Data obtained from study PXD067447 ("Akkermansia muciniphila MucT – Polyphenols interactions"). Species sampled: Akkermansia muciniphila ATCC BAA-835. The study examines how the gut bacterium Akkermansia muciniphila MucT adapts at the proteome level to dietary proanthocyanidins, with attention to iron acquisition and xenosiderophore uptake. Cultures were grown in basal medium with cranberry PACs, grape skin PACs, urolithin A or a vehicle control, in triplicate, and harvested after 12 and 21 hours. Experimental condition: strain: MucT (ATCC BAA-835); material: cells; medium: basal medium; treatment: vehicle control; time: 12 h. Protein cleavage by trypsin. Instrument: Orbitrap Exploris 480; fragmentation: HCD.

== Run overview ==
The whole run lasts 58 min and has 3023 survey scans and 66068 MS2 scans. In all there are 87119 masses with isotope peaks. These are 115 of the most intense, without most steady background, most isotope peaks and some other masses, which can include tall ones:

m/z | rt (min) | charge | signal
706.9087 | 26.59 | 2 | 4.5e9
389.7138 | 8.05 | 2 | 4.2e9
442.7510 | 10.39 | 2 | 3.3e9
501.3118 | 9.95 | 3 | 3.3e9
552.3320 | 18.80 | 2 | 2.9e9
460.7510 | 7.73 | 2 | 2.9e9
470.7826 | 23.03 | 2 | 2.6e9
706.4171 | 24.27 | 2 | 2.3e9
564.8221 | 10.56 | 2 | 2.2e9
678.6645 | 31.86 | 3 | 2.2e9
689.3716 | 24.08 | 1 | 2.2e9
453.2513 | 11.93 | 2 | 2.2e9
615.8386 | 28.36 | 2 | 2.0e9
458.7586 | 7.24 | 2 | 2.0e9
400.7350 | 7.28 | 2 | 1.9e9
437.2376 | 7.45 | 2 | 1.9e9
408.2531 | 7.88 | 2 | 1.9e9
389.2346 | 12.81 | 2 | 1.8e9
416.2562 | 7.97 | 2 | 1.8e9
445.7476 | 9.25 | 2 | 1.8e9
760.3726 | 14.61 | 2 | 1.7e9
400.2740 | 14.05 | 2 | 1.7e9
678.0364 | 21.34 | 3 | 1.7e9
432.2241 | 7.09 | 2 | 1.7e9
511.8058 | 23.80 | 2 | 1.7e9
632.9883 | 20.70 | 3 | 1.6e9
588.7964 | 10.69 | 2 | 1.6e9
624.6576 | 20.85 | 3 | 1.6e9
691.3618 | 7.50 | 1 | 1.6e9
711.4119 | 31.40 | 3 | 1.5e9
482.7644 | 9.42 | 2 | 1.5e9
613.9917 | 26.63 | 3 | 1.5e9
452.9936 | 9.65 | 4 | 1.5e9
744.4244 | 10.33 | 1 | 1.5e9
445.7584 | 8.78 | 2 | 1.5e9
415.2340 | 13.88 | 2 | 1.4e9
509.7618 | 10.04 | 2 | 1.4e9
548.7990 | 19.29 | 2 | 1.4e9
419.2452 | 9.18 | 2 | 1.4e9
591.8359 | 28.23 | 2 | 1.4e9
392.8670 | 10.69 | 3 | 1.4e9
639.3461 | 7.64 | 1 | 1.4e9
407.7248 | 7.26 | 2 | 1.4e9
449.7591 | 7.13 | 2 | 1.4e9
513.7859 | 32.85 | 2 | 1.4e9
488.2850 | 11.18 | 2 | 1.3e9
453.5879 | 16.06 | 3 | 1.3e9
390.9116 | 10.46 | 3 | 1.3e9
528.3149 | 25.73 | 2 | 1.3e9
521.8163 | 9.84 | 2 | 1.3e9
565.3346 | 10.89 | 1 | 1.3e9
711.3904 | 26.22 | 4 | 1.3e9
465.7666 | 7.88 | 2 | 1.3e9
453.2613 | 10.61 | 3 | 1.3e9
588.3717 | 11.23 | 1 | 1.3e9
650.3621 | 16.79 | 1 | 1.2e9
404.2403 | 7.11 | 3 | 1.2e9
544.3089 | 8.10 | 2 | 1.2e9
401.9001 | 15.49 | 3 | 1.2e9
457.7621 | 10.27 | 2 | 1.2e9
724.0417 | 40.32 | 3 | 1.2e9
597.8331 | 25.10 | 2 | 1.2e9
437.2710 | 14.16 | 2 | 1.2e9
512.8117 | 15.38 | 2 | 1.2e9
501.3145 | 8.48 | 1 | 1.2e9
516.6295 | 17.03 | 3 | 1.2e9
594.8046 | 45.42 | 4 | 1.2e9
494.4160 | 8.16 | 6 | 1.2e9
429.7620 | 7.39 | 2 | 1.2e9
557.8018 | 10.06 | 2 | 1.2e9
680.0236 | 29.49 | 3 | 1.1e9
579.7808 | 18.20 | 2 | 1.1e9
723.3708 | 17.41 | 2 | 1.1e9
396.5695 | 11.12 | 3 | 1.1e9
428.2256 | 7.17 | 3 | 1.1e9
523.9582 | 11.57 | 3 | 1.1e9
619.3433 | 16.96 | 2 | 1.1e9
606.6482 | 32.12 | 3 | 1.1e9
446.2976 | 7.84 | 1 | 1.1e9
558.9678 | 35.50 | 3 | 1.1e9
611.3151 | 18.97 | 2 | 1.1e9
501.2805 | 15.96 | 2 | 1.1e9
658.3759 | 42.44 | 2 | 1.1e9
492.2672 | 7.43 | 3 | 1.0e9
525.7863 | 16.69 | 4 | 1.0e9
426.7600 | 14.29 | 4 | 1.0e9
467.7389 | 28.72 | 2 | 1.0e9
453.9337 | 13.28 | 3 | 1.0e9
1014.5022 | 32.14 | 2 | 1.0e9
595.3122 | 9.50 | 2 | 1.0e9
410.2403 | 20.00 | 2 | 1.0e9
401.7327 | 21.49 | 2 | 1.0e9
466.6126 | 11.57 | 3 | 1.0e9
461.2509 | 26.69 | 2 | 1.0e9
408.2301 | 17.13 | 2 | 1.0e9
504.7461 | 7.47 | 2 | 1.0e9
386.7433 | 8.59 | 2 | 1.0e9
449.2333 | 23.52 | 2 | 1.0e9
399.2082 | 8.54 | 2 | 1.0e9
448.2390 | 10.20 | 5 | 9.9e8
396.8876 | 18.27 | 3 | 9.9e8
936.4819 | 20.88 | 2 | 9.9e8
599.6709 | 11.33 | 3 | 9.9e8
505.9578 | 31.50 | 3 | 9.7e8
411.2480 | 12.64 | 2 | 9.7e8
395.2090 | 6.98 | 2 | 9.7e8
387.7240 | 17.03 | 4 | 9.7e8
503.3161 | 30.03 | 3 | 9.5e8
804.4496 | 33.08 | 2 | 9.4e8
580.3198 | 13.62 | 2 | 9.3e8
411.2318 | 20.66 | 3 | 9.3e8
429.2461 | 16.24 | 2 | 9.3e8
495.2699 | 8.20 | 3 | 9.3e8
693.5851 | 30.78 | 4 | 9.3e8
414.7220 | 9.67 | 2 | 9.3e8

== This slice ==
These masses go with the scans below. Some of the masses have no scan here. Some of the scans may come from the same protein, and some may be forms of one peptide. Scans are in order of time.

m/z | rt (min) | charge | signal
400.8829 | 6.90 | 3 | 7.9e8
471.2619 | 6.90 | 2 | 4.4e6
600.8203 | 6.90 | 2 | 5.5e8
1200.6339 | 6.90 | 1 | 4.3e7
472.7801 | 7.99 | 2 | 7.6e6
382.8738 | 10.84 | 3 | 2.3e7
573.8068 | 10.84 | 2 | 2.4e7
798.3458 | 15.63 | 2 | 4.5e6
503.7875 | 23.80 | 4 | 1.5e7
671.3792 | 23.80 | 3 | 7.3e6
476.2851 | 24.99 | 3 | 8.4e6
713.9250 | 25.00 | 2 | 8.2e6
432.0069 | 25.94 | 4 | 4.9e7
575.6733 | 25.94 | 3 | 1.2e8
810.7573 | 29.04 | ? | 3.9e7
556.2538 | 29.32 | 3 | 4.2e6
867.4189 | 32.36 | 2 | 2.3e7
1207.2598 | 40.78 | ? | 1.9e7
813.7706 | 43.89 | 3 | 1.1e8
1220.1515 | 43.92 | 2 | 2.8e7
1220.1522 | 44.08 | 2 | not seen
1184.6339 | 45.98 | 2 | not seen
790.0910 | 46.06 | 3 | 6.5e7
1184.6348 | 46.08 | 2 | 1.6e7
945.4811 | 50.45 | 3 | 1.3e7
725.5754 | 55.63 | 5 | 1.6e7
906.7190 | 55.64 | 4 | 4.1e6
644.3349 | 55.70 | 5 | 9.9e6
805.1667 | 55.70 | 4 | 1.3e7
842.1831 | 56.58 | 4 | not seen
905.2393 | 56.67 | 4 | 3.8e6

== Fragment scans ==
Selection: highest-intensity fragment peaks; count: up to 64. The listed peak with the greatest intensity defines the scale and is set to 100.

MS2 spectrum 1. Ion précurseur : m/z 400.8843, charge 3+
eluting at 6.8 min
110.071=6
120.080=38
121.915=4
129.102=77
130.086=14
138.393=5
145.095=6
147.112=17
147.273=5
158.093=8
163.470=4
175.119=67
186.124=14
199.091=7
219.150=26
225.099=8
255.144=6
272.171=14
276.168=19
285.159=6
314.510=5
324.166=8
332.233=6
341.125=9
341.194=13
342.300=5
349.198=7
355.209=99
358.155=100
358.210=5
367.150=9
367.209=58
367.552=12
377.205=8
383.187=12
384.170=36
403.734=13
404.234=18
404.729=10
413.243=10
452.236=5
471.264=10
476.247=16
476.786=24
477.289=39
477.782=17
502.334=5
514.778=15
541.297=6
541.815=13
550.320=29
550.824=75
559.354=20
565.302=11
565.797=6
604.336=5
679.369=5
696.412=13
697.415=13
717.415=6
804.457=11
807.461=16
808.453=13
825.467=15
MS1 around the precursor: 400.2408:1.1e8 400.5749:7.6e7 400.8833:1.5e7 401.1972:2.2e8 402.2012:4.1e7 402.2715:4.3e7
Candidate: ATSHSLKAETR, 0.99
Protein: Large ribosomal subunit protein bL25 (rplY, B2UL21)
Peaks accounted for: 175.12 = y1, 276.17 = y2, 476.25 = y4, 604.34 = y5, 804.46 = y7, 471.26 = y8^2, 314.51 = y8^3, 514.78 = y9^2, 565.30 = y10^2, 377.21 = y10^3, 158.09 = y1-17, 145.10 = a2, 110.07 = H immonium

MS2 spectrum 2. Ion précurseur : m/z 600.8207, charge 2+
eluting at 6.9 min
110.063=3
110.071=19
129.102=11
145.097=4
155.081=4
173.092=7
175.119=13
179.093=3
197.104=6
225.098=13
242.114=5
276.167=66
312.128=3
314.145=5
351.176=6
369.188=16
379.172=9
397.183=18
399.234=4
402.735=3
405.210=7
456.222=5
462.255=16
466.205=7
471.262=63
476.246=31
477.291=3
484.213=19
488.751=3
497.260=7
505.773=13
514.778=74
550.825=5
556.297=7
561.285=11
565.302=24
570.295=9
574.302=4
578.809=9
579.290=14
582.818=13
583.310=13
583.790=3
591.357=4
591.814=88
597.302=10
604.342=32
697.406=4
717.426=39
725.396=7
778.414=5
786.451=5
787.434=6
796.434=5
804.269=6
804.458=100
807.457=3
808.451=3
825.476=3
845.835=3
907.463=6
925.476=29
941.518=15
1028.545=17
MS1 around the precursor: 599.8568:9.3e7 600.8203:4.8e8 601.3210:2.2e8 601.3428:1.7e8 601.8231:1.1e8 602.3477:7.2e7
Same neutral mass as scan 1, in a different charge state and at about the same time. The peaks in common include that scan's y1, y2, y4, y5, y7, y8^2, y9^2 and y10^2.
Candidate: ATSHSLKAETR, 0.99
Protein: Large ribosomal subunit protein bL25 (rplY, B2UL21)
Peaks accounted for: 175.12 = y1, 276.17 = y2, 405.21 = y3, 476.25 = y4, 604.34 = y5, 717.43 = y6, 804.46 = y7, 402.74 = y7^2, 941.52 = y8, 471.26 = y8^2, 1028.55 = y9, 514.78 = y9^2, 565.30 = y10^2, 173.09 = b2, 397.18 = b4, 484.21 = b5, 597.30 = b6, 725.40 = b7, 796.43 = b8, 925.48 = b9, 786.45 = y7-18, 787.43 = y7-17, 462.26 = y8-18^2, 505.77 = y9-18^2, 556.30 = y10-18^2, 155.08 = b2-18, 242.11 = b3-18, 379.17 = b4-18, 466.21 = b5-18, 579.29 = b6-18, 778.41 = b8-18, 907.46 = b9-18, 145.10 = a2, 369.19 = a4, 456.22 = a5, 591.81 = parent-18^2, 197.10 = internal-SH-28, 225.10 = internal-SH, 312.13 = internal-SHS, 110.07 = H immonium

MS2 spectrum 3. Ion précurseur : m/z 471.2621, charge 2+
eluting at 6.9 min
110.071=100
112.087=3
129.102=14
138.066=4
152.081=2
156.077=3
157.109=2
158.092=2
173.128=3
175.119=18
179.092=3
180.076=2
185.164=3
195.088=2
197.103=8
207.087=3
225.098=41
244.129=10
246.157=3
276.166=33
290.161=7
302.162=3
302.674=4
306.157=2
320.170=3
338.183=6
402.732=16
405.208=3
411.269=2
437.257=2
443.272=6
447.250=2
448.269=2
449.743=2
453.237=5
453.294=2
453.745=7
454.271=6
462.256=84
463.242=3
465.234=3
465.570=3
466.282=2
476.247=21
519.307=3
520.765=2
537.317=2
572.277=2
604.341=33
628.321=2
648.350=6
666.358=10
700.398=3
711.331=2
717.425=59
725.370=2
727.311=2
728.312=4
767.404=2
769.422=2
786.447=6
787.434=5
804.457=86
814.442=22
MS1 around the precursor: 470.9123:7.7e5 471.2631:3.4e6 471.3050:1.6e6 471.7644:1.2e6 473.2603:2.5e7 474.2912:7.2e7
Relative to scan 2, this peptide measures about 259.12 Da lighter. The two peak together, so the shorter may have broken off the longer in the ion source. The peaks in common include that scan's y1, y2, y3, y4, y5, y6, y7 and y7^2. Moved by the same mass: that scan's b5 to 225.10 (b2 here), b6 to 338.18 (b3 here), b7 to 466.28 (b4 here), b8 to 537.32 (b5 here), b9 to 666.36 (b6 here).
Candidate: HSLKAETR, 0.99
Protein: Large ribosomal subunit protein bL25 (rplY, B2UL21)
Peaks accounted for: 175.12 = y1, 276.17 = y2, 405.21 = y3, 476.25 = y4, 604.34 = y5, 302.67 = y5^2, 717.43 = y6, 804.46 = y7, 402.73 = y7^2, 225.10 = b2, 338.18 = b3, 466.28 = b4, 537.32 = b5, 666.36 = b6, 767.40 = b7, 157.11 = y1-18, 158.09 = y1-17, 700.40 = y6-17, 786.45 = y7-18, 787.43 = y7-17, 207.09 = b2-18, 320.17 = b3-18, 448.27 = b4-18, 519.31 = b5-18, 648.35 = b6-18, 197.10 = a2, 462.26 = parent-18^2, 110.07 = H immonium, 112.09 = R-17 immonium

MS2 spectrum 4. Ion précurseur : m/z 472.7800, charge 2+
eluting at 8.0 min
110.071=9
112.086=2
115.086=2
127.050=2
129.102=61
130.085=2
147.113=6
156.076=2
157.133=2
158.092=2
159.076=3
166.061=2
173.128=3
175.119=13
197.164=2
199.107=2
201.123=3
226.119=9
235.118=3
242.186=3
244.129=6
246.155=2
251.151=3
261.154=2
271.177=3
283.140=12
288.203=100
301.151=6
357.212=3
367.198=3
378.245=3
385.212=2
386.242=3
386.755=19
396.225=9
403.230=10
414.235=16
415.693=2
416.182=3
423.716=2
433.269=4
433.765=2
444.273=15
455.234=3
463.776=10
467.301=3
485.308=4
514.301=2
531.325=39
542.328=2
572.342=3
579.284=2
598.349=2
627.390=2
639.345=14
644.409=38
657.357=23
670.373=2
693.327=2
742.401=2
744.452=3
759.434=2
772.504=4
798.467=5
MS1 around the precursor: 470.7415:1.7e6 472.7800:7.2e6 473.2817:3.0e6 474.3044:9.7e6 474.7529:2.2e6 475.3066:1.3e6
Candidate: GDKIKDIR, 0.99
Protein: Peptidyl-prolyl cis-trans isomerase (Amuc_0949, B2UQP6)
Peaks accounted for: 175.12 = y1, 288.20 = y2, 403.23 = y3, 531.33 = y4, 644.41 = y5, 772.50 = y6, 386.76 = y6^2, 444.27 = y7^2, 301.15 = b3, 414.24 = b4, 542.33 = b5, 657.36 = b6, 158.09 = y1-17, 271.18 = y2-17, 514.30 = y4-17, 378.25 = y6-17^2, 283.14 = b3-18, 396.23 = b4-18, 199.11 = b4-17^2, 639.35 = b6-18, 386.24 = a4, 463.78 = parent-18^2, 242.19 = internal-KI, 244.13 = internal-DK, 357.21 = internal-DKI, 485.31 = internal-DKIK, 112.09 = R-17 immonium

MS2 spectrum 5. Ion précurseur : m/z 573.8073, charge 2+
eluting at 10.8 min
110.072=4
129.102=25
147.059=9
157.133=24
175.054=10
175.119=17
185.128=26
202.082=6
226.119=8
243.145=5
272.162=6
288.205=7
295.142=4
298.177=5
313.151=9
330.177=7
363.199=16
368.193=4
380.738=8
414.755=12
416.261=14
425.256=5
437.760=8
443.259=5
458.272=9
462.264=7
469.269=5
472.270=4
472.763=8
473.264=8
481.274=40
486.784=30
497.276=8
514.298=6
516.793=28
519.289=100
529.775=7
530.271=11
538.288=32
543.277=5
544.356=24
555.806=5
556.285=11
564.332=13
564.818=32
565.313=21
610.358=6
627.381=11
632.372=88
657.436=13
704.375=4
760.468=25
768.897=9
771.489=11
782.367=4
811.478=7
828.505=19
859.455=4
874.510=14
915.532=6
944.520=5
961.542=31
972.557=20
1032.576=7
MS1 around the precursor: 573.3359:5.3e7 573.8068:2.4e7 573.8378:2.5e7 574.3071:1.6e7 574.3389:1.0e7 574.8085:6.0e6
Candidate: ACGSGNLKQLR, 0.99
Protein: Large ribosomal subunit protein bL25 (rplY, B2UL21)
Peaks accounted for: 175.12 = y1, 288.21 = y2, 416.26 = y3, 544.36 = y4, 657.44 = y5, 771.49 = y6, 828.51 = y7, 414.76 = y7^2, 915.53 = y8, 458.27 = y8^2, 972.56 = y9, 486.78 = y9^2, 538.29 = y10^2, 175.05 = b2, 811.48 = y7-17, 529.78 = y10-17^2, 147.06 = a2, 202.08 = internal-GSG
Likely also present: LASNKLGVSTR (2+, m/z 573.34): 185.13 = b2, 272.16 = b3, 363.20 = y3, 462.26 = y4, 514.30 = b5, 519.29 = y5, 627.38 = b6, 632.37 = y6, 760.47 = y7, 874.51 = y8, 961.54 = y9, 1032.58 = y10

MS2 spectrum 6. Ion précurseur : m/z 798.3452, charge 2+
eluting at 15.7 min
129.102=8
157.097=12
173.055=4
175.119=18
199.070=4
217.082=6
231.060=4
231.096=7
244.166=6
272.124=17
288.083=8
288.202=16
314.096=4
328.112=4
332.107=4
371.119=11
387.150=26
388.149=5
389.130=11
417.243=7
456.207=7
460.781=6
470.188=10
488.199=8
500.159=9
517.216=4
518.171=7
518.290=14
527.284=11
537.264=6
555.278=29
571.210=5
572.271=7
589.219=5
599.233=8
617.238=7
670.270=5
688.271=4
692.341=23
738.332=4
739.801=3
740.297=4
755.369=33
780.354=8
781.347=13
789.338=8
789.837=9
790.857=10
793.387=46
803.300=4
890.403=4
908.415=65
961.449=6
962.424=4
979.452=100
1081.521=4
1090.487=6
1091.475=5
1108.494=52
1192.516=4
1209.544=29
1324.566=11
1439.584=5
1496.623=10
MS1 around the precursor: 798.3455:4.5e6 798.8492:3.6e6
Candidate: VGDDTEADTC[Propionamide]TEIR, 0.90
Protein: Vitamin B12-dependent ribonucleotide reductase (Amuc_1970, B2UNR7)
Peaks accounted for: 175.12 = y1, 288.20 = y2, 417.24 = y3, 518.29 = y4, 692.34 = y5, 793.39 = y6, 908.42 = y7, 979.45 = y8, 1108.49 = y9, 1209.54 = y10, 1324.57 = y11, 1439.58 = y12, 1496.62 = y13, 157.10 = b2, 272.12 = b3, 387.15 = b4, 488.20 = b5, 617.24 = b6, 688.27 = b7, 803.30 = b8, 890.40 = y7-18, 961.45 = y8-18, 962.42 = y8-17, 1090.49 = y9-18, 1091.48 = y9-17, 1192.52 = y10-17, 739.80 = y13-18^2, 740.30 = y13-17^2, 470.19 = b5-18, 599.23 = b6-18, 670.27 = b7-18, 129.10 = a2, 789.34 = parent-18^2, 789.84 = parent-17^2, 173.06 = internal-GD, 199.07 = internal-DT-18, 217.08 = internal-DT, 231.06 = internal-DD, 231.10 = internal-TE, 288.08 = internal-GDD, 314.10 = internal-DDT-18, 332.11 = internal-DDT, 389.13 = internal-GDDT

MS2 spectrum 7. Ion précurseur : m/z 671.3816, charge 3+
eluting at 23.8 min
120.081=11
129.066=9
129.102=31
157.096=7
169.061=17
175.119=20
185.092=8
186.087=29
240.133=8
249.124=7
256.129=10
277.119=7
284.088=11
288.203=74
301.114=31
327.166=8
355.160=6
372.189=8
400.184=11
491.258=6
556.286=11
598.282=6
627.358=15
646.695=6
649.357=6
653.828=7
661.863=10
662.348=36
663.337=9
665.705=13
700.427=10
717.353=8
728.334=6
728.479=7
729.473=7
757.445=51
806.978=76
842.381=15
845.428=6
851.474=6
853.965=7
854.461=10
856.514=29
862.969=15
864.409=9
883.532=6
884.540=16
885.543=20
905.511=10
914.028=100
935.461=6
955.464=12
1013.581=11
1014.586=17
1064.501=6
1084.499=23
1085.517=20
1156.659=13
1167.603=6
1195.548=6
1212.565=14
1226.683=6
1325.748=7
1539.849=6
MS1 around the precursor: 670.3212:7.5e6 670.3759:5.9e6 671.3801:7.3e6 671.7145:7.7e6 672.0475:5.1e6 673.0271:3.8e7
Candidate: GQDVVNSIVRGDKIKDIR, 0.90
Protein: Peptidyl-prolyl cis-trans isomerase (Amuc_0949, B2UQP6)
Peaks accounted for: 175.12 = y1, 288.20 = y2, 700.43 = y12^2, 757.45 = y13^2, 806.98 = y14^2, 856.51 = y15^2, 914.03 = y16^2, 186.09 = b2, 301.11 = b3, 400.18 = b4, 862.97 = b16^2, 905.51 = y16-17^2, 169.06 = b2-17, 284.09 = b3-17, 853.97 = b16-18^2, 854.46 = b16-17^2, 372.19 = a4, 665.71 = parent-17^3

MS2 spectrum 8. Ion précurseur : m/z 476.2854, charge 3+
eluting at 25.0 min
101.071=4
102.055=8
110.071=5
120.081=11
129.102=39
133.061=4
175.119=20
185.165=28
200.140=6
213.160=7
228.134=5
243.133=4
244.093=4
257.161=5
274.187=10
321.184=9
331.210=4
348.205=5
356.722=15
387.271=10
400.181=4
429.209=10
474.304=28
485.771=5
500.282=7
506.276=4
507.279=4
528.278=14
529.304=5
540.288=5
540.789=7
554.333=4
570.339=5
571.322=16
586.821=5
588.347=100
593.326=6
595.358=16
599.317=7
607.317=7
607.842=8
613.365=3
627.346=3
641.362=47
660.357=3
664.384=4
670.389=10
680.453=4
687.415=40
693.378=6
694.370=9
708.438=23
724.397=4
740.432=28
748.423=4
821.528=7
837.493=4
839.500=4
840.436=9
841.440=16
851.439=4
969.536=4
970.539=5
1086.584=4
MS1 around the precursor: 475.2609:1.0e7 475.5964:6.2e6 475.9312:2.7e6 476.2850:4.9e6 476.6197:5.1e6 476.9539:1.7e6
Candidate: VLKGQDVVNSIVR, 0.99
Protein: Peptidyl-prolyl cis-trans isomerase (Amuc_0949, B2UQP6)
Peaks accounted for: 175.12 = y1, 274.19 = y2, 387.27 = y3, 474.30 = y4, 588.35 = y5, 687.42 = y6, 1086.58 = y10, 607.84 = y11^2, 664.38 = y12^2, 213.16 = b2, 641.36 = b6, 321.18 = b6^2, 740.43 = b7, 839.50 = b8, 257.16 = y2-17, 570.34 = y5-18, 571.32 = y5-17, 670.39 = y6-17, 185.17 = a2, 613.37 = a6, 244.09 = internal-QD, 400.18 = internal-GQDV, 429.21 = internal-KGQD, 101.07 = Q immonium

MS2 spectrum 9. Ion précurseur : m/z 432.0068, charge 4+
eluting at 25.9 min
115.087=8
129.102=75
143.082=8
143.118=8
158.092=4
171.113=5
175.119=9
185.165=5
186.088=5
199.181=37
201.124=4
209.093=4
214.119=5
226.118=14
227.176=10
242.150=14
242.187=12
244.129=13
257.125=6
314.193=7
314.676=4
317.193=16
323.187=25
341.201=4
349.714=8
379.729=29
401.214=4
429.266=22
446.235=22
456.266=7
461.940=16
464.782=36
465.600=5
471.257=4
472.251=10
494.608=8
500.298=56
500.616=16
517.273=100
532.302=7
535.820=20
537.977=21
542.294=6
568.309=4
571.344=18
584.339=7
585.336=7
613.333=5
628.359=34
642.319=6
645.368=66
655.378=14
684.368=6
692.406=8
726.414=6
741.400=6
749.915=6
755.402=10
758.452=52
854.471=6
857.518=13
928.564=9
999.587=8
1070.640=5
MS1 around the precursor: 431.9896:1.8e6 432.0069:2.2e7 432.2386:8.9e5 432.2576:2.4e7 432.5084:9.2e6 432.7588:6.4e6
Candidate: ILDKNAAAAVLKAEAAR, 0.99
Protein: Peptidyl-prolyl cis-trans isomerase (Amuc_0949, B2UQP6)
Peaks accounted for: 175.12 = y1, 317.19 = y3, 446.24 = y4, 517.27 = y5, 645.37 = y6, 323.19 = y6^2, 758.45 = y7, 379.73 = y7^2, 857.52 = y8, 429.27 = y8^2, 928.56 = y9, 464.78 = y9^2, 999.59 = y10, 500.30 = y10^2, 1070.64 = y11, 535.82 = y11^2, 571.34 = y12^2, 628.36 = y13^2, 692.41 = y14^2, 461.94 = y14^3, 749.92 = y15^2, 537.98 = y16^3, 227.18 = b2, 584.34 = b5, 655.38 = b6, 726.41 = b7, 158.09 = y1-17, 314.68 = y6-17^2, 456.27 = y9-17^2, 741.40 = y15-17^2, 199.18 = a2, 115.09 = internal-AA-28, 143.08 = internal-AA, 143.12 = internal-AV-28, 171.11 = internal-AV, 186.09 = internal-NA, 214.12 = internal-AAA, 242.15 = internal-AAV, 242.19 = internal-LK, 244.13 = internal-DK, 257.13 = internal-NAA, 471.26 = internal-LDKN

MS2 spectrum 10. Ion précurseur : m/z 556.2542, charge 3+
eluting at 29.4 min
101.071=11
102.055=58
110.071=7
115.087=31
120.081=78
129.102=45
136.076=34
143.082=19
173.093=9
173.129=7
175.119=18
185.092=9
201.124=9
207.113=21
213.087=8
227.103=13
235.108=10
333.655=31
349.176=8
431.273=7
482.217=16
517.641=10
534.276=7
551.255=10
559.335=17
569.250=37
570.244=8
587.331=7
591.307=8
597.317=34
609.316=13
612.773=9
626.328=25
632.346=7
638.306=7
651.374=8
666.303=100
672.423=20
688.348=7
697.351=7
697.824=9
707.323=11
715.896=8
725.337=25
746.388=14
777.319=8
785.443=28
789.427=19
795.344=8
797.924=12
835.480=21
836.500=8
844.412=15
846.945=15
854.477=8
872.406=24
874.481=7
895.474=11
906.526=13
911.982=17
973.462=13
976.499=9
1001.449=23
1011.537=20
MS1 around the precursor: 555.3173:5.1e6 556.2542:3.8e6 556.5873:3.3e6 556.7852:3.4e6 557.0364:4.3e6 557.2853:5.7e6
Candidate: GFRNYSFEPSGFCR, 0.99
Protein: Vitamin B12-dependent ribonucleotide reductase (Amuc_1970, B2UNR7)
Peaks accounted for: 175.12 = y1, 482.22 = y4, 569.25 = y5, 666.30 = y6, 333.66 = y6^2, 795.34 = y7, 638.31 = b5, 725.34 = b6, 872.41 = b7, 1001.45 = b8, 707.32 = b6-18, 612.77 = b11-18^2, 844.41 = a7, 102.06 = E immonium, 120.08 = F immonium, 136.08 = Y immonium

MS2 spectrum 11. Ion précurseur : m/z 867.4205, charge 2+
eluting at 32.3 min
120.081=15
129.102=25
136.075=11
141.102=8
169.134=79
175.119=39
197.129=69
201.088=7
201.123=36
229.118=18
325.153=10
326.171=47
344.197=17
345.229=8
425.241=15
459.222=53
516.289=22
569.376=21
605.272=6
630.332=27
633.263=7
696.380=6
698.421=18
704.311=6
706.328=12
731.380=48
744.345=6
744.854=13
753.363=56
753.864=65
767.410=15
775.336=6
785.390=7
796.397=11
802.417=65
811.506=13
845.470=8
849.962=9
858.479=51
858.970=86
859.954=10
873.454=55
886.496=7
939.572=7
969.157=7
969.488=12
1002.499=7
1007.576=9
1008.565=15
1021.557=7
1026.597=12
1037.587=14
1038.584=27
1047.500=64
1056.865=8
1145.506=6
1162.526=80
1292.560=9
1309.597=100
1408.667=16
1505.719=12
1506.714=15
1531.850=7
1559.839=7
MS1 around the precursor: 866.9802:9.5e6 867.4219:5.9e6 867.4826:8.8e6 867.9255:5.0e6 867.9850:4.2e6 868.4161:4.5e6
Candidate: DLPVFDC[Propionamide]AATNGNGIR, 0.90
Protein: Vitamin B12-dependent ribonucleotide reductase (Amuc_1970, B2UNR7)
Peaks accounted for: 175.12 = y1, 345.23 = y3, 516.29 = y5, 630.33 = y6, 731.38 = y7, 802.42 = y8, 873.45 = y9, 1047.50 = y10, 1162.53 = y11, 1309.60 = y12, 1408.67 = y13, 1505.72 = y14, 753.36 = y14^2, 229.12 = b2, 326.17 = b3, 425.24 = b4, 785.39 = y8-17, 1145.51 = y11-17, 1292.56 = y12-17, 744.85 = y14-17^2, 201.12 = a2, 169.13 = internal-PV-28, 197.13 = internal-PV, 344.20 = internal-PVF, 459.22 = internal-PVFD, 704.31 = internal-PVFDC[Propionamide]A, 120.08 = F immonium, 753.86 = y14^2+i, 1506.71 = y14+i

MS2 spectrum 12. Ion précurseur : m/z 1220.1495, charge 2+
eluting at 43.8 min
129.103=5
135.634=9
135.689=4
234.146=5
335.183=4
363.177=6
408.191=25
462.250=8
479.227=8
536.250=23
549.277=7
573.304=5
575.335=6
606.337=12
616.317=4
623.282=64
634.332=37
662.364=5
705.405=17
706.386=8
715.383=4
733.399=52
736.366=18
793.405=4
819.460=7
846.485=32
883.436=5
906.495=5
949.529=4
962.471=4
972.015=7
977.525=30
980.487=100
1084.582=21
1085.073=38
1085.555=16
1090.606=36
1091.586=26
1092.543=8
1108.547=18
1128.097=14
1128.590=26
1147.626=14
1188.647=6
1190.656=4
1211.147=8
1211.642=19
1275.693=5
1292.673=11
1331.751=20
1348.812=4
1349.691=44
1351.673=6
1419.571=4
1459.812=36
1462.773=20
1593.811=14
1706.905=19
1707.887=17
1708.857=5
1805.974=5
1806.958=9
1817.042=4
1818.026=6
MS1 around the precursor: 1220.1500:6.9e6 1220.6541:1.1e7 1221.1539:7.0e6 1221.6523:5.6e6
Candidate: AISPAGHVLMLGALQPFISGAC[Propionamide]SK, 0.90
Protein: Vitamin B12-dependent ribonucleotide reductase (Amuc_1970, B2UNR7)
Peaks accounted for: 234.15 = y2, 408.19 = y3, 479.23 = y4, 536.25 = y5, 623.28 = y6, 736.37 = y7, 883.44 = y8, 980.49 = y9, 1108.55 = y10, 1292.67 = y12, 1349.69 = y13, 1462.77 = y14, 1593.81 = y15, 1706.91 = y16, 1805.97 = y17, 972.02 = y18^2, 1084.58 = y21^2, 1128.10 = y22^2, 634.33 = b7, 733.40 = b8, 846.49 = b9, 977.53 = b10, 1090.61 = b11, 1147.63 = b12, 1331.75 = b14, 1459.81 = b15, 129.10 = y1-18, 962.47 = y9-18, 616.32 = b7-18, 715.38 = b8-18, 606.34 = a7, 705.41 = a8, 949.53 = a10, 1211.15 = parent-18^2, 1211.64 = parent-17^2, 363.18 = internal-PAGH, 462.25 = internal-PAGHV, 573.30 = internal-PFISGA, 575.34 = internal-PAGHVL, 1128.59 = y22^2+i

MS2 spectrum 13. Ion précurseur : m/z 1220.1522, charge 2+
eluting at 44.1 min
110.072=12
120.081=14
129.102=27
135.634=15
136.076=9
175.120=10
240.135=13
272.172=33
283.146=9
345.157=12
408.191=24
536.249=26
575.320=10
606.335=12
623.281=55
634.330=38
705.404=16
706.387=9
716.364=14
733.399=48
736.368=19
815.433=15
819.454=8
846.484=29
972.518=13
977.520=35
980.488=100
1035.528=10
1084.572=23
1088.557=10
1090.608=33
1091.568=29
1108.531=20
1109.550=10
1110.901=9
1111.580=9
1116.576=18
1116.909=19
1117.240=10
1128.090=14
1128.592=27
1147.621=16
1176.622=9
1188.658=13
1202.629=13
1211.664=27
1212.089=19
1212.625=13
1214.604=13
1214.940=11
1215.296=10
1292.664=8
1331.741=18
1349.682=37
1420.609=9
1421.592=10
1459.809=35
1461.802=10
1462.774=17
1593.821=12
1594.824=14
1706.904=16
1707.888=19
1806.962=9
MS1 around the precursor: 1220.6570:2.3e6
The same precursor as scan 12 and at about the same time. The peaks in common include scan 12's y9, y12, y13, y14, y15, y16, y21^2 and y22^2.
Candidate: AISPAGHVLMLGALQPFISGAC[Propionamide]SK, 0.70
Protein: Vitamin B12-dependent ribonucleotide reductase (Amuc_1970, B2UNR7), if the peptide is right
Peaks accounted for: 408.19 = y3, 536.25 = y5, 623.28 = y6, 736.37 = y7, 980.49 = y9, 1292.66 = y12, 1349.68 = y13, 1462.77 = y14, 1593.82 = y15, 1706.90 = y16, 1084.57 = y21^2, 1128.09 = y22^2, 634.33 = b7, 733.40 = b8, 846.48 = b9, 977.52 = b10, 1090.61 = b11, 1147.62 = b12, 1331.74 = b14, 1459.81 = b15, 129.10 = y1-18, 972.52 = b20-17^2, 606.34 = a7, 705.40 = a8, 110.07 = H immonium, 120.08 = F immonium, 1128.59 = y22^2+i, 1594.82 = y15+i

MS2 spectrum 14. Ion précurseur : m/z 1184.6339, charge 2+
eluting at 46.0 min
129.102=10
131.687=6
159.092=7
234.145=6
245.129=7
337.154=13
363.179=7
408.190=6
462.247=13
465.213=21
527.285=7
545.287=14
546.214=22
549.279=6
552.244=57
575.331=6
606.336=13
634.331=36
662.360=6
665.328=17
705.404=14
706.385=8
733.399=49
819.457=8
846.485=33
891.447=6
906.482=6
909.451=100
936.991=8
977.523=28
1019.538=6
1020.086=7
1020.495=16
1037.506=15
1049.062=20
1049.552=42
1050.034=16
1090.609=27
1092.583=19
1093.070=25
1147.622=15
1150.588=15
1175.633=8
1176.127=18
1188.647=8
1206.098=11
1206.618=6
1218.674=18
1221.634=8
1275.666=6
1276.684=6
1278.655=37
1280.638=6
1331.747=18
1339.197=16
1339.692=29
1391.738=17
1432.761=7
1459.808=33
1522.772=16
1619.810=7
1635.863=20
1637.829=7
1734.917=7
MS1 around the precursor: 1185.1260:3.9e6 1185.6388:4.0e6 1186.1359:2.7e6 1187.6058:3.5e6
Relative to scan 12, the neutral mass is about 71.03 Da lighter. Recurring here: that scan's b8, b9, b10, b11, b12, b14, b15 and y2. Moved by the same mass: scan 12's y3 to 337.15, y4 to 408.19, y5 to 465.21, y6 to 552.24, y7 to 665.33.
Candidate: AISPAGHVLMLGALQPFISGACSK, 0.99
Protein: Vitamin B12-dependent ribonucleotide reductase (Amuc_1970, B2UNR7)
Peaks accounted for: 234.15 = y2, 337.15 = y3, 408.19 = y4, 465.21 = y5, 552.24 = y6, 665.33 = y7, 909.45 = y9, 1037.51 = y10, 1150.59 = y11, 1221.63 = y12, 1278.66 = y13, 1391.74 = y14, 1522.77 = y15, 1635.86 = y16, 1734.92 = y17, 1049.06 = y21^2, 1092.58 = y22^2, 634.33 = b7, 733.40 = b8, 846.49 = b9, 977.52 = b10, 1090.61 = b11, 1147.62 = b12, 1218.67 = b13, 1331.75 = b14, 1459.81 = b15, 129.10 = y1-18, 891.45 = y9-18, 1020.50 = y10-17, 606.34 = a7, 705.40 = a8, 1175.63 = parent-18^2, 1176.13 = parent-17^2, 245.13 = internal-PF, 363.18 = internal-PAGH, 462.25 = internal-PAGHV, 575.33 = internal-PAGHVL

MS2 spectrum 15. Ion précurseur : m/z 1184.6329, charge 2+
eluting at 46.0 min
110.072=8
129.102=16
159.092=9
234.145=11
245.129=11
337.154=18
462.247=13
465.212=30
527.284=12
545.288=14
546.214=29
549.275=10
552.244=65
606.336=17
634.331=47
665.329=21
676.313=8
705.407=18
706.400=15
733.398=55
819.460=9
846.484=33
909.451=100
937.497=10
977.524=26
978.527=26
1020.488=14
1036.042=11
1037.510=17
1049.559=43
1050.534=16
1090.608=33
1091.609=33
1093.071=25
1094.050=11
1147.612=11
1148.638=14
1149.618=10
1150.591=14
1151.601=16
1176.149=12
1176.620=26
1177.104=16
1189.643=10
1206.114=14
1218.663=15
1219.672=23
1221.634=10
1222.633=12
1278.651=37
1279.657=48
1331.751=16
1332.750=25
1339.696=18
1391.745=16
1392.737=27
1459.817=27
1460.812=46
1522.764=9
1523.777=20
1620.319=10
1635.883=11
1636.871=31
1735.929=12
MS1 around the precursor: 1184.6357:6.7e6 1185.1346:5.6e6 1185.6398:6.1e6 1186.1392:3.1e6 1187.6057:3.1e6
The same precursor as scan 14 and at about the same time. The peaks in common include scan 14's y7, y9, y10, y11, y12, y13, y14 and y15.
Candidate: AISPAGHVLMLGALQPFISGACSK, 0.99
Protein: Vitamin B12-dependent ribonucleotide reductase (Amuc_1970, B2UNR7)
Peaks accounted for: 234.15 = y2, 337.15 = y3, 465.21 = y5, 552.24 = y6, 665.33 = y7, 909.45 = y9, 1037.51 = y10, 1150.59 = y11, 1221.63 = y12, 1278.65 = y13, 1391.75 = y14, 1522.76 = y15, 634.33 = b7, 733.40 = b8, 846.48 = b9, 977.52 = b10, 1090.61 = b11, 1218.66 = b13, 1331.75 = b14, 1459.82 = b15, 129.10 = y1-18, 1020.49 = y10-17, 606.34 = a7, 705.41 = a8, 245.13 = internal-PF, 462.25 = internal-PAGHV, 110.07 = H immonium, 978.53 = b10+i, 1091.61 = b11+i, 1151.60 = y11+i, 1219.67 = b13+i, 1222.63 = y12+i, 1279.66 = y13+i, 1332.75 = b14+i, 1392.74 = y14+i, 1460.81 = b15+i

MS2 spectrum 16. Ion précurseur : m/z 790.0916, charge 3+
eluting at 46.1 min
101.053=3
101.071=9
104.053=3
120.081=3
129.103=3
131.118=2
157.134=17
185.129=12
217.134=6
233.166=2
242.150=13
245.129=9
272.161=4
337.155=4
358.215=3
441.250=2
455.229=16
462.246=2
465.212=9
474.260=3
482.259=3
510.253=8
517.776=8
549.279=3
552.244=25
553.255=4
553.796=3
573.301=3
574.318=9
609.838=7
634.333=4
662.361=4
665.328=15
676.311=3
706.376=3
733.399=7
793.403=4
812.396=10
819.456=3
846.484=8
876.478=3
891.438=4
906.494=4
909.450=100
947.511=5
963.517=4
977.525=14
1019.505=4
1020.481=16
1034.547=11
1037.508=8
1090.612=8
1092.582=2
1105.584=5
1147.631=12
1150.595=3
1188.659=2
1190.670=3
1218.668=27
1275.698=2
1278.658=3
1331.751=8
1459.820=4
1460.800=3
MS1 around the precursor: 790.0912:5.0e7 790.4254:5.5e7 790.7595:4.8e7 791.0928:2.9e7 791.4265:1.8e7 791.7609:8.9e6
Same neutral mass as scan 14, at another charge and at about the same time. The peaks in common include scan 14's y3, y5, y6, y7, y9, y10, y11 and y13.
Candidate: AISPAGHVLMLGALQPFISGACSK, 0.99
Protein: Vitamin B12-dependent ribonucleotide reductase (Amuc_1970, B2UNR7)
Peaks accounted for: 337.16 = y3, 465.21 = y5, 552.24 = y6, 665.33 = y7, 812.40 = y8, 909.45 = y9, 455.23 = y9^2, 1037.51 = y10, 1150.60 = y11, 1278.66 = y13, 185.13 = b2, 272.16 = b3, 634.33 = b7, 733.40 = b8, 846.48 = b9, 977.53 = b10, 1090.61 = b11, 1147.63 = b12, 574.32 = b12^2, 1218.67 = b13, 609.84 = b13^2, 1331.75 = b14, 1459.82 = b15, 129.10 = y1-18, 891.44 = y9-18, 1019.51 = y10-18, 1020.48 = y10-17, 510.25 = y10-18^2, 157.13 = a2, 1190.67 = a13, 217.13 = internal-PF-28, 242.15 = internal-LQ, 245.13 = internal-PF, 358.22 = internal-LML, 462.25 = internal-PAGHV, 573.30 = internal-PFISGA, 101.07 = Q immonium, 104.05 = M immonium, 120.08 = F immonium

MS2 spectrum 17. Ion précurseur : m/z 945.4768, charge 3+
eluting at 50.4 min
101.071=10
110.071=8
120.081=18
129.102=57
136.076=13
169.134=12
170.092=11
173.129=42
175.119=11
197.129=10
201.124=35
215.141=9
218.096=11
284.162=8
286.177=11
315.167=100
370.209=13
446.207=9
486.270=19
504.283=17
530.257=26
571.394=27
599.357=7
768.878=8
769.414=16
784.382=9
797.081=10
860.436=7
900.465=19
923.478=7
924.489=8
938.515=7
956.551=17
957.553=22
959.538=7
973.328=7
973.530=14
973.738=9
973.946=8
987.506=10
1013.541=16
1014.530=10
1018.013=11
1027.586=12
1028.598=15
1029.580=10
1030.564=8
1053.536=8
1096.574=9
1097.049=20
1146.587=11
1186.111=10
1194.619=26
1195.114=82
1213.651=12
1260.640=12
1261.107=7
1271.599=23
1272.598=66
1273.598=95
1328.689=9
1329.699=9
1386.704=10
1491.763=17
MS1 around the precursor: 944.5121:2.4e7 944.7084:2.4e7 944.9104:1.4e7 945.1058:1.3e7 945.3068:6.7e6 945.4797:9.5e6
Candidate: TVNMPVSASVQ[Deamidated]DIYDSLIMSHELGVK, 0.95
Protein: Vitamin B12-dependent ribonucleotide reductase (Amuc_1970, B2UNR7)
Peaks accounted for: 769.41 = y7, 900.47 = y8, 1013.54 = y9, 1213.65 = y11, 1328.69 = y12, 1491.76 = y13, 860.44 = y15^2, 1018.01 = y18^2, 1053.54 = y19^2, 1097.05 = y20^2, 1146.59 = y21^2, 1195.11 = y22^2, 1260.64 = y23^2, 201.12 = b2, 315.17 = b3, 446.21 = b4, 129.10 = y1-18, 286.18 = y3-17, 1186.11 = y22-18^2, 173.13 = a2, 284.16 = internal-PVS, 110.07 = H immonium, 136.08 = Y immonium, 1329.70 = y12+i

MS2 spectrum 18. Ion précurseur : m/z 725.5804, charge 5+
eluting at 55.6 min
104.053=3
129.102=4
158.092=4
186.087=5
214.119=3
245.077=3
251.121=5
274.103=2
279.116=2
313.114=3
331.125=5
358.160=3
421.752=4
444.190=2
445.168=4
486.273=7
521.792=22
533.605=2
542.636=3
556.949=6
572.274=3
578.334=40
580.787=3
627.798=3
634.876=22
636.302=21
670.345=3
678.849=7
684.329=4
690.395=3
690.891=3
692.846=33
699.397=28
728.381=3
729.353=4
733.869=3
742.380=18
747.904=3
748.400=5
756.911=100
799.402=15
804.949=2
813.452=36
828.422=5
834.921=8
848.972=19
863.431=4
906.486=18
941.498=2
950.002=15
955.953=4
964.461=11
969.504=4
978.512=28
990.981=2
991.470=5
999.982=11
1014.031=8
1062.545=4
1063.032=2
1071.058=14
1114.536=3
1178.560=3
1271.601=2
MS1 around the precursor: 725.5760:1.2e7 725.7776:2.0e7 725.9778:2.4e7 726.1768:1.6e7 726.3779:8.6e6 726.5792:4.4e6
Candidate: MFKANHVWEQLVNAGSDAIDEIIAEASKPRQR, 0.90
Protein: Vitamin B12-dependent ribonucleotide reductase (Amuc_1970, B2UNR7)
Peaks accounted for: 421.75 = y7^2, 486.27 = y8^2, 521.79 = y9^2, 578.33 = y10^2, 634.88 = y11^2, 699.40 = y12^2, 756.91 = y13^2, 813.45 = y14^2, 542.64 = y14^3, 848.97 = y15^2, 906.49 = y16^2, 950.00 = y17^2, 978.51 = y18^2, 1014.03 = y19^2, 1071.06 = y20^2, 279.12 = b2, 729.35 = b6, 828.42 = b7, 572.27 = b9^2, 1271.60 = b10, 636.30 = b10^2, 692.85 = b11^2, 742.38 = b12^2, 799.40 = b13^2, 834.92 = b14^2, 556.95 = b14^3, 863.43 = b15^2, 964.46 = b17^2, 999.98 = b18^2, 1178.56 = b21^2, 158.09 = y1-17, 690.40 = y12-18^2, 690.89 = y12-17^2, 747.90 = y13-18^2, 748.40 = y13-17^2, 969.50 = y18-18^2, 1062.55 = y20-17^2, 684.33 = b11-17^2, 733.87 = b12-17^2, 955.95 = b17-17^2, 990.98 = b18-18^2, 991.47 = b18-17^2, 251.12 = a2, 186.09 = internal-AN, 214.12 = internal-VN, 245.08 = internal-DE, 274.10 = internal-SDA, 331.13 = internal-AGSD, 358.16 = internal-IDE, 444.19 = internal-WEQ, 104.05 = M immonium

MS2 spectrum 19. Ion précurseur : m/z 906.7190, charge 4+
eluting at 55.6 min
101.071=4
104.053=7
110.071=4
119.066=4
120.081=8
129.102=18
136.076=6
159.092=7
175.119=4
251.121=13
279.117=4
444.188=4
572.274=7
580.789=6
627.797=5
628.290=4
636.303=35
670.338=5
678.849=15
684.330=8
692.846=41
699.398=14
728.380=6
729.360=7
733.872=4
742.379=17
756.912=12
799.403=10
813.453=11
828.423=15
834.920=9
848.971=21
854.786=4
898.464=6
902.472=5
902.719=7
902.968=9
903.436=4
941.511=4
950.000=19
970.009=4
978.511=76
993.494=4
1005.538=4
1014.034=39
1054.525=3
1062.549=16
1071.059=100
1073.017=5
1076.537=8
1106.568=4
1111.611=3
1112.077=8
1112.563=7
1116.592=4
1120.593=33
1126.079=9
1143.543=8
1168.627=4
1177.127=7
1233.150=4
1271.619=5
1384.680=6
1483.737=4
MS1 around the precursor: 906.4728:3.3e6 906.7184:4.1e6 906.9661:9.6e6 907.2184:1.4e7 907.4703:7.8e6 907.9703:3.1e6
Same neutral mass as scan 18, in a different charge state and at about the same time. Recurring here: that scan's y12^2, y13^2, y14^2, y15^2, y17^2, y18^2, y19^2 and y20^2.
Candidate: MFKANHVWEQLVNAGSDAIDEIIAEASKPRQR, 0.90
Protein: Vitamin B12-dependent ribonucleotide reductase (Amuc_1970, B2UNR7)
Peaks accounted for: 175.12 = y1, 699.40 = y12^2, 756.91 = y13^2, 813.45 = y14^2, 848.97 = y15^2, 950.00 = y17^2, 978.51 = y18^2, 1014.03 = y19^2, 1071.06 = y20^2, 1120.59 = y21^2, 1177.13 = y22^2, 279.12 = b2, 828.42 = b7, 1143.54 = b9, 572.27 = b9^2, 636.30 = b10^2, 1384.68 = b11, 692.85 = b11^2, 742.38 = b12^2, 799.40 = b13^2, 834.92 = b14^2, 1062.55 = y20-17^2, 1112.08 = y21-17^2, 1168.63 = y22-17^2, 627.80 = b10-17^2, 684.33 = b11-17^2, 733.87 = b12-17^2, 251.12 = a2, 444.19 = internal-WEQ, 101.07 = Q immonium, 104.05 = M immonium, 110.07 = H immonium, 120.08 = F immonium, 159.09 = W immonium

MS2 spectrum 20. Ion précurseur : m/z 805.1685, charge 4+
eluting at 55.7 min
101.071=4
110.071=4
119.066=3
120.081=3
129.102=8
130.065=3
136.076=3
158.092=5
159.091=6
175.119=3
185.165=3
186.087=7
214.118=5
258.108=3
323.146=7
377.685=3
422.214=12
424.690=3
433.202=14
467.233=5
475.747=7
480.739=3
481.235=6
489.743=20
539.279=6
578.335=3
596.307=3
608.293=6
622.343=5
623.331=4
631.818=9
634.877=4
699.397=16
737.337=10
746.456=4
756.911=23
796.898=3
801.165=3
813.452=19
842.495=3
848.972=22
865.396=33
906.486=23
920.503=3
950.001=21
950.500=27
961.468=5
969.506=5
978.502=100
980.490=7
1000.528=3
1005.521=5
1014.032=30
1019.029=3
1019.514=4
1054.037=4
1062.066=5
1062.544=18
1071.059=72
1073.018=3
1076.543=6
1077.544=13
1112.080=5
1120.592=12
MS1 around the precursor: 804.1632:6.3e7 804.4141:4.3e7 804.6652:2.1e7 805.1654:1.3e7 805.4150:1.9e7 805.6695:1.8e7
Against scan 19, the neutral mass is about 406.20 Da lighter. The peaks in common include that scan's y13^2, y14^2, y15^2, y17^2, y18^2, y19^2, y20^2 and y21^2. Shifted by that mass, divided by the ion's charge: scan 19's b7 to 422.21 (b4 here), b9 to 737.34 (b6 here), b10^2 to 433.20 (b7^2 here), b11^2 to 489.74 (b8^2 here), b12^2 to 539.28 (b9^2 here).
Candidate: ANHVWEQLVNAGSDAIDEIIAEASKPRQR, 0.99
Protein: Vitamin B12-dependent ribonucleotide reductase (Amuc_1970, B2UNR7)
Peaks accounted for: 175.12 = y1, 842.50 = y7, 578.34 = y10^2, 634.88 = y11^2, 699.40 = y12^2, 756.91 = y13^2, 813.45 = y14^2, 848.97 = y15^2, 906.49 = y16^2, 950.00 = y17^2, 978.50 = y18^2, 1014.03 = y19^2, 1071.06 = y20^2, 1120.59 = y21^2, 186.09 = b2, 323.15 = b3, 422.21 = b4, 608.29 = b5, 737.34 = b6, 865.40 = b7, 433.20 = b7^2, 489.74 = b8^2, 1077.54 = b9, 539.28 = b9^2, 631.82 = b11^2, 969.51 = y18-18^2, 1005.52 = y19-17^2, 1062.54 = y20-17^2, 1112.08 = y21-17^2, 424.69 = b7-17^2, 480.74 = b8-18^2, 481.24 = b8-17^2, 158.09 = a2, 214.12 = internal-VN, 258.11 = internal-EQ, 101.07 = Q immonium, 110.07 = H immonium, 159.09 = W immonium, 950.50 = y17^2+i

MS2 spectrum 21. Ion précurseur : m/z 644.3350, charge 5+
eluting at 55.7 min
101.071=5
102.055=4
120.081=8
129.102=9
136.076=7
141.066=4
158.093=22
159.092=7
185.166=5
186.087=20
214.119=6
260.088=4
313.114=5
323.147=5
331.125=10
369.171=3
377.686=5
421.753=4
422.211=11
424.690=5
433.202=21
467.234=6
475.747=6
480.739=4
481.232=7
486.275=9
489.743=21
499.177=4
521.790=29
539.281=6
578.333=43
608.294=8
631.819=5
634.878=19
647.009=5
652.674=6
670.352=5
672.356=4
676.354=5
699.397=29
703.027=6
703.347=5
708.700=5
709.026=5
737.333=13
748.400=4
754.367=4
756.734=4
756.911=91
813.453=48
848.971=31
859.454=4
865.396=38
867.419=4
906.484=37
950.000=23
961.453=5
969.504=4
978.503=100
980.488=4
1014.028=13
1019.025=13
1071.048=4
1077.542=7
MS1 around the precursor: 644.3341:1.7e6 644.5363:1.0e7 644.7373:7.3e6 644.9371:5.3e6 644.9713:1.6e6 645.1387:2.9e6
Same neutral mass as scan 20, in a different charge state and at about the same time. Recurring here: scan 20's y13^2, y14^2, y15^2, y16^2, y17^2, y18^2, y19^2 and y20^2.
Candidate: ANHVWEQLVNAGSDAIDEIIAEASKPRQR, 0.99
Protein: Vitamin B12-dependent ribonucleotide reductase (Amuc_1970, B2UNR7)
Peaks accounted for: 421.75 = y7^2, 486.28 = y8^2, 521.79 = y9^2, 578.33 = y10^2, 634.88 = y11^2, 699.40 = y12^2, 756.91 = y13^2, 813.45 = y14^2, 848.97 = y15^2, 906.48 = y16^2, 950.00 = y17^2, 978.50 = y18^2, 652.67 = y18^3, 1014.03 = y19^2, 676.35 = y19^3, 1071.05 = y20^2, 186.09 = b2, 323.15 = b3, 422.21 = b4, 608.29 = b5, 737.33 = b6, 369.17 = b6^2, 865.40 = b7, 433.20 = b7^2, 489.74 = b8^2, 1077.54 = b9, 539.28 = b9^2, 631.82 = b11^2, 748.40 = y13-17^2, 969.50 = y18-18^2, 424.69 = b7-17^2, 961.45 = b8-17, 480.74 = b8-18^2, 481.23 = b8-17^2, 158.09 = a2, 214.12 = internal-VN, 260.09 = internal-GSD, 331.13 = internal-AGSD, 101.07 = Q immonium, 102.06 = E immonium, 159.09 = W immonium

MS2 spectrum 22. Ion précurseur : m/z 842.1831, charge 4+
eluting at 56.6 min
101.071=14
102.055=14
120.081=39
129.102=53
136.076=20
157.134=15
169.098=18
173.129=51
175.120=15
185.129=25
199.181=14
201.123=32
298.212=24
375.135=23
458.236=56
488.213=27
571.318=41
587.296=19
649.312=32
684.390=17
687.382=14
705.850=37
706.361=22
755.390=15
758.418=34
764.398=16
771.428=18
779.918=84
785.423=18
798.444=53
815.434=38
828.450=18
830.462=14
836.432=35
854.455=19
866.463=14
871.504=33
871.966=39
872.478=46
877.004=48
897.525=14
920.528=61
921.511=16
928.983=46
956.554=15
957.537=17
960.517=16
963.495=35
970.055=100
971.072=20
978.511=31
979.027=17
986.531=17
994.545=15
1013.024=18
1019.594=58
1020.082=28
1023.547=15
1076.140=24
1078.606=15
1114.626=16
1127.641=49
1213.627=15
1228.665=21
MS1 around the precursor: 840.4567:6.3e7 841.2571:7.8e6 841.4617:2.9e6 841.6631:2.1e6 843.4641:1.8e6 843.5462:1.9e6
Candidate: unknown

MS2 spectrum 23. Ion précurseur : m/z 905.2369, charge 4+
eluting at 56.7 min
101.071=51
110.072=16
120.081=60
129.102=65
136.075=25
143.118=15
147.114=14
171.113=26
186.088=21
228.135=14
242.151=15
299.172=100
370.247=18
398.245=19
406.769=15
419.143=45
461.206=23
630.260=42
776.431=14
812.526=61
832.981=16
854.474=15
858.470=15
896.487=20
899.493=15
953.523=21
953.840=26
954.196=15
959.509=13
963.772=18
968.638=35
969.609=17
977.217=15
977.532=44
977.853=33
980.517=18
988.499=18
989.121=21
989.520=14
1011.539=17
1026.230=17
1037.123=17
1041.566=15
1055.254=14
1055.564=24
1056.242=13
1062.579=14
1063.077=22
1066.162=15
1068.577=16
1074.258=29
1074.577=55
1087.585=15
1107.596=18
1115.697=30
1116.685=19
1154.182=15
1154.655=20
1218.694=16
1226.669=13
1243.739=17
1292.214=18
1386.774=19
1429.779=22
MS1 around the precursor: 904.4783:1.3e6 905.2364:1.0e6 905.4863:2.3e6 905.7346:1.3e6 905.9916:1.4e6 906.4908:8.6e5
Candidate: LGQVGSFASGMFEAYCKLLSTALQFGVPLKEVVK, 0.90
Protein: Vitamin B12-dependent ribonucleotide reductase (Amuc_1970, B2UNR7)
Peaks accounted for: 147.11 = y1, 812.53 = y7, 406.77 = y7^2, 968.64 = y9, 1115.70 = y10, 1243.74 = y11, 1037.12 = y19^2, 1154.18 = y21^2, 1218.69 = y22^2, 1292.21 = y23^2, 1429.78 = y26^2, 953.52 = y26^3, 977.22 = y27^3, 1026.23 = y28^3, 1055.25 = y29^3, 1074.26 = y30^3, 171.11 = b2, 299.17 = b3, 398.25 = b4, 129.10 = y1-18, 143.12 = a2, 370.25 = a4, 101.07 = Q immonium, 120.08 = F immonium, 136.08 = Y immonium

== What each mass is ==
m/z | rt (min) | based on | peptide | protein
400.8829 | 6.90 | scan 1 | ATSHSLKAETR | rplY
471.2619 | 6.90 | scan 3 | HSLKAETR | rplY
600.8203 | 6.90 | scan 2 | ATSHSLKAETR | rplY
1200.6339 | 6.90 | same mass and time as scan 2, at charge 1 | ATSHSLKAETR | rplY
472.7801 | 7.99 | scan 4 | GDKIKDIR | Peptidyl-prolyl cis-trans isomerase (B2UQP6)
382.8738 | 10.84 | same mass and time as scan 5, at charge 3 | ACGSGNLKQLR | rplY
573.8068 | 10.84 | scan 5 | ACGSGNLKQLR | rplY
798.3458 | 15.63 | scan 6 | VGDDTEADTC[Propionamide]TEIR | Vitamin B12-dependent ribonucleotide reductase (B2UNR7)
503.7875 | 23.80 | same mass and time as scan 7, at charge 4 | GQDVVNSIVRGDKIKDIR | Peptidyl-prolyl cis-trans isomerase (B2UQP6)
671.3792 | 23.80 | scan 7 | GQDVVNSIVRGDKIKDIR | Peptidyl-prolyl cis-trans isomerase (B2UQP6)
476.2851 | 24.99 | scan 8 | VLKGQDVVNSIVR | Peptidyl-prolyl cis-trans isomerase (B2UQP6)
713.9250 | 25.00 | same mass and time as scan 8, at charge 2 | VLKGQDVVNSIVR | Peptidyl-prolyl cis-trans isomerase (B2UQP6)
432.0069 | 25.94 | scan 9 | ILDKNAAAAVLKAEAAR | Peptidyl-prolyl cis-trans isomerase (B2UQP6)
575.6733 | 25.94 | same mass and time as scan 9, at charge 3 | ILDKNAAAAVLKAEAAR | Peptidyl-prolyl cis-trans isomerase (B2UQP6)
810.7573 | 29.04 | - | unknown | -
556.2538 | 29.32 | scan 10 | GFRNYSFEPSGFCR | Vitamin B12-dependent ribonucleotide reductase (B2UNR7)
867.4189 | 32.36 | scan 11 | DLPVFDC[Propionamide]AATNGNGIR | Vitamin B12-dependent ribonucleotide reductase (B2UNR7)
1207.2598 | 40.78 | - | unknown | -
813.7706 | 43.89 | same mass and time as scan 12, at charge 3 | AISPAGHVLMLGALQPFISGAC[Propionamide]SK | Vitamin B12-dependent ribonucleotide reductase (B2UNR7)
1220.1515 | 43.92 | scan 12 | AISPAGHVLMLGALQPFISGAC[Propionamide]SK | Vitamin B12-dependent ribonucleotide reductase (B2UNR7)
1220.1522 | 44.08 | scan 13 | AISPAGHVLMLGALQPFISGAC[Propionamide]SK (uncertain) | Vitamin B12-dependent ribonucleotide reductase (B2UNR7), if the peptide is right
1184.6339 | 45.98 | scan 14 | AISPAGHVLMLGALQPFISGACSK | Vitamin B12-dependent ribonucleotide reductase (B2UNR7)
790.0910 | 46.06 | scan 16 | AISPAGHVLMLGALQPFISGACSK | Vitamin B12-dependent ribonucleotide reductase (B2UNR7)
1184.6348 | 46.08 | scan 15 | AISPAGHVLMLGALQPFISGACSK | Vitamin B12-dependent ribonucleotide reductase (B2UNR7)
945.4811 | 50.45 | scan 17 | TVNMPVSASVQ[Deamidated]DIYDSLIMSHELGVK | Vitamin B12-dependent ribonucleotide reductase (B2UNR7)
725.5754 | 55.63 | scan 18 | MFKANHVWEQLVNAGSDAIDEIIAEASKPRQR | Vitamin B12-dependent ribonucleotide reductase (B2UNR7)
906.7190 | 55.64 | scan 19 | MFKANHVWEQLVNAGSDAIDEIIAEASKPRQR | Vitamin B12-dependent ribonucleotide reductase (B2UNR7)
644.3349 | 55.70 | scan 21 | ANHVWEQLVNAGSDAIDEIIAEASKPRQR | Vitamin B12-dependent ribonucleotide reductase (B2UNR7)
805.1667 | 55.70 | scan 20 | ANHVWEQLVNAGSDAIDEIIAEASKPRQR | Vitamin B12-dependent ribonucleotide reductase (B2UNR7)
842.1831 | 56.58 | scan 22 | unknown | -
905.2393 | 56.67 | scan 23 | LGQVGSFASGMFEAYCKLLSTALQFGVPLKEVVK | Vitamin B12-dependent ribonucleotide reductase (B2UNR7)

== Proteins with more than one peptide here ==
- Scans 1, 2, 3 and 5: 3 peptides of Large ribosomal subunit protein bL25 (rplY, B2UL21). These scans cover residues 2-23 of its 201 residues.
- Scans 4, 7, 8 and 9: 4 peptides of Peptidyl-prolyl cis-trans isomerase (Amuc_0949, B2UQP6). These scans cover residues 148-185 of its 197 residues.
- Scans 6, 10, 11, 12, 14, 15, 16, 17, 18, 19, 20, 21 and 23: 8 peptides of Vitamin B12-dependent ribonucleotide reductase (Amuc_1970, B2UNR7). These scans cover residues 846-911, 935-966 and 1006-1067 of its 1180 residues. Scan 13 may belong here too.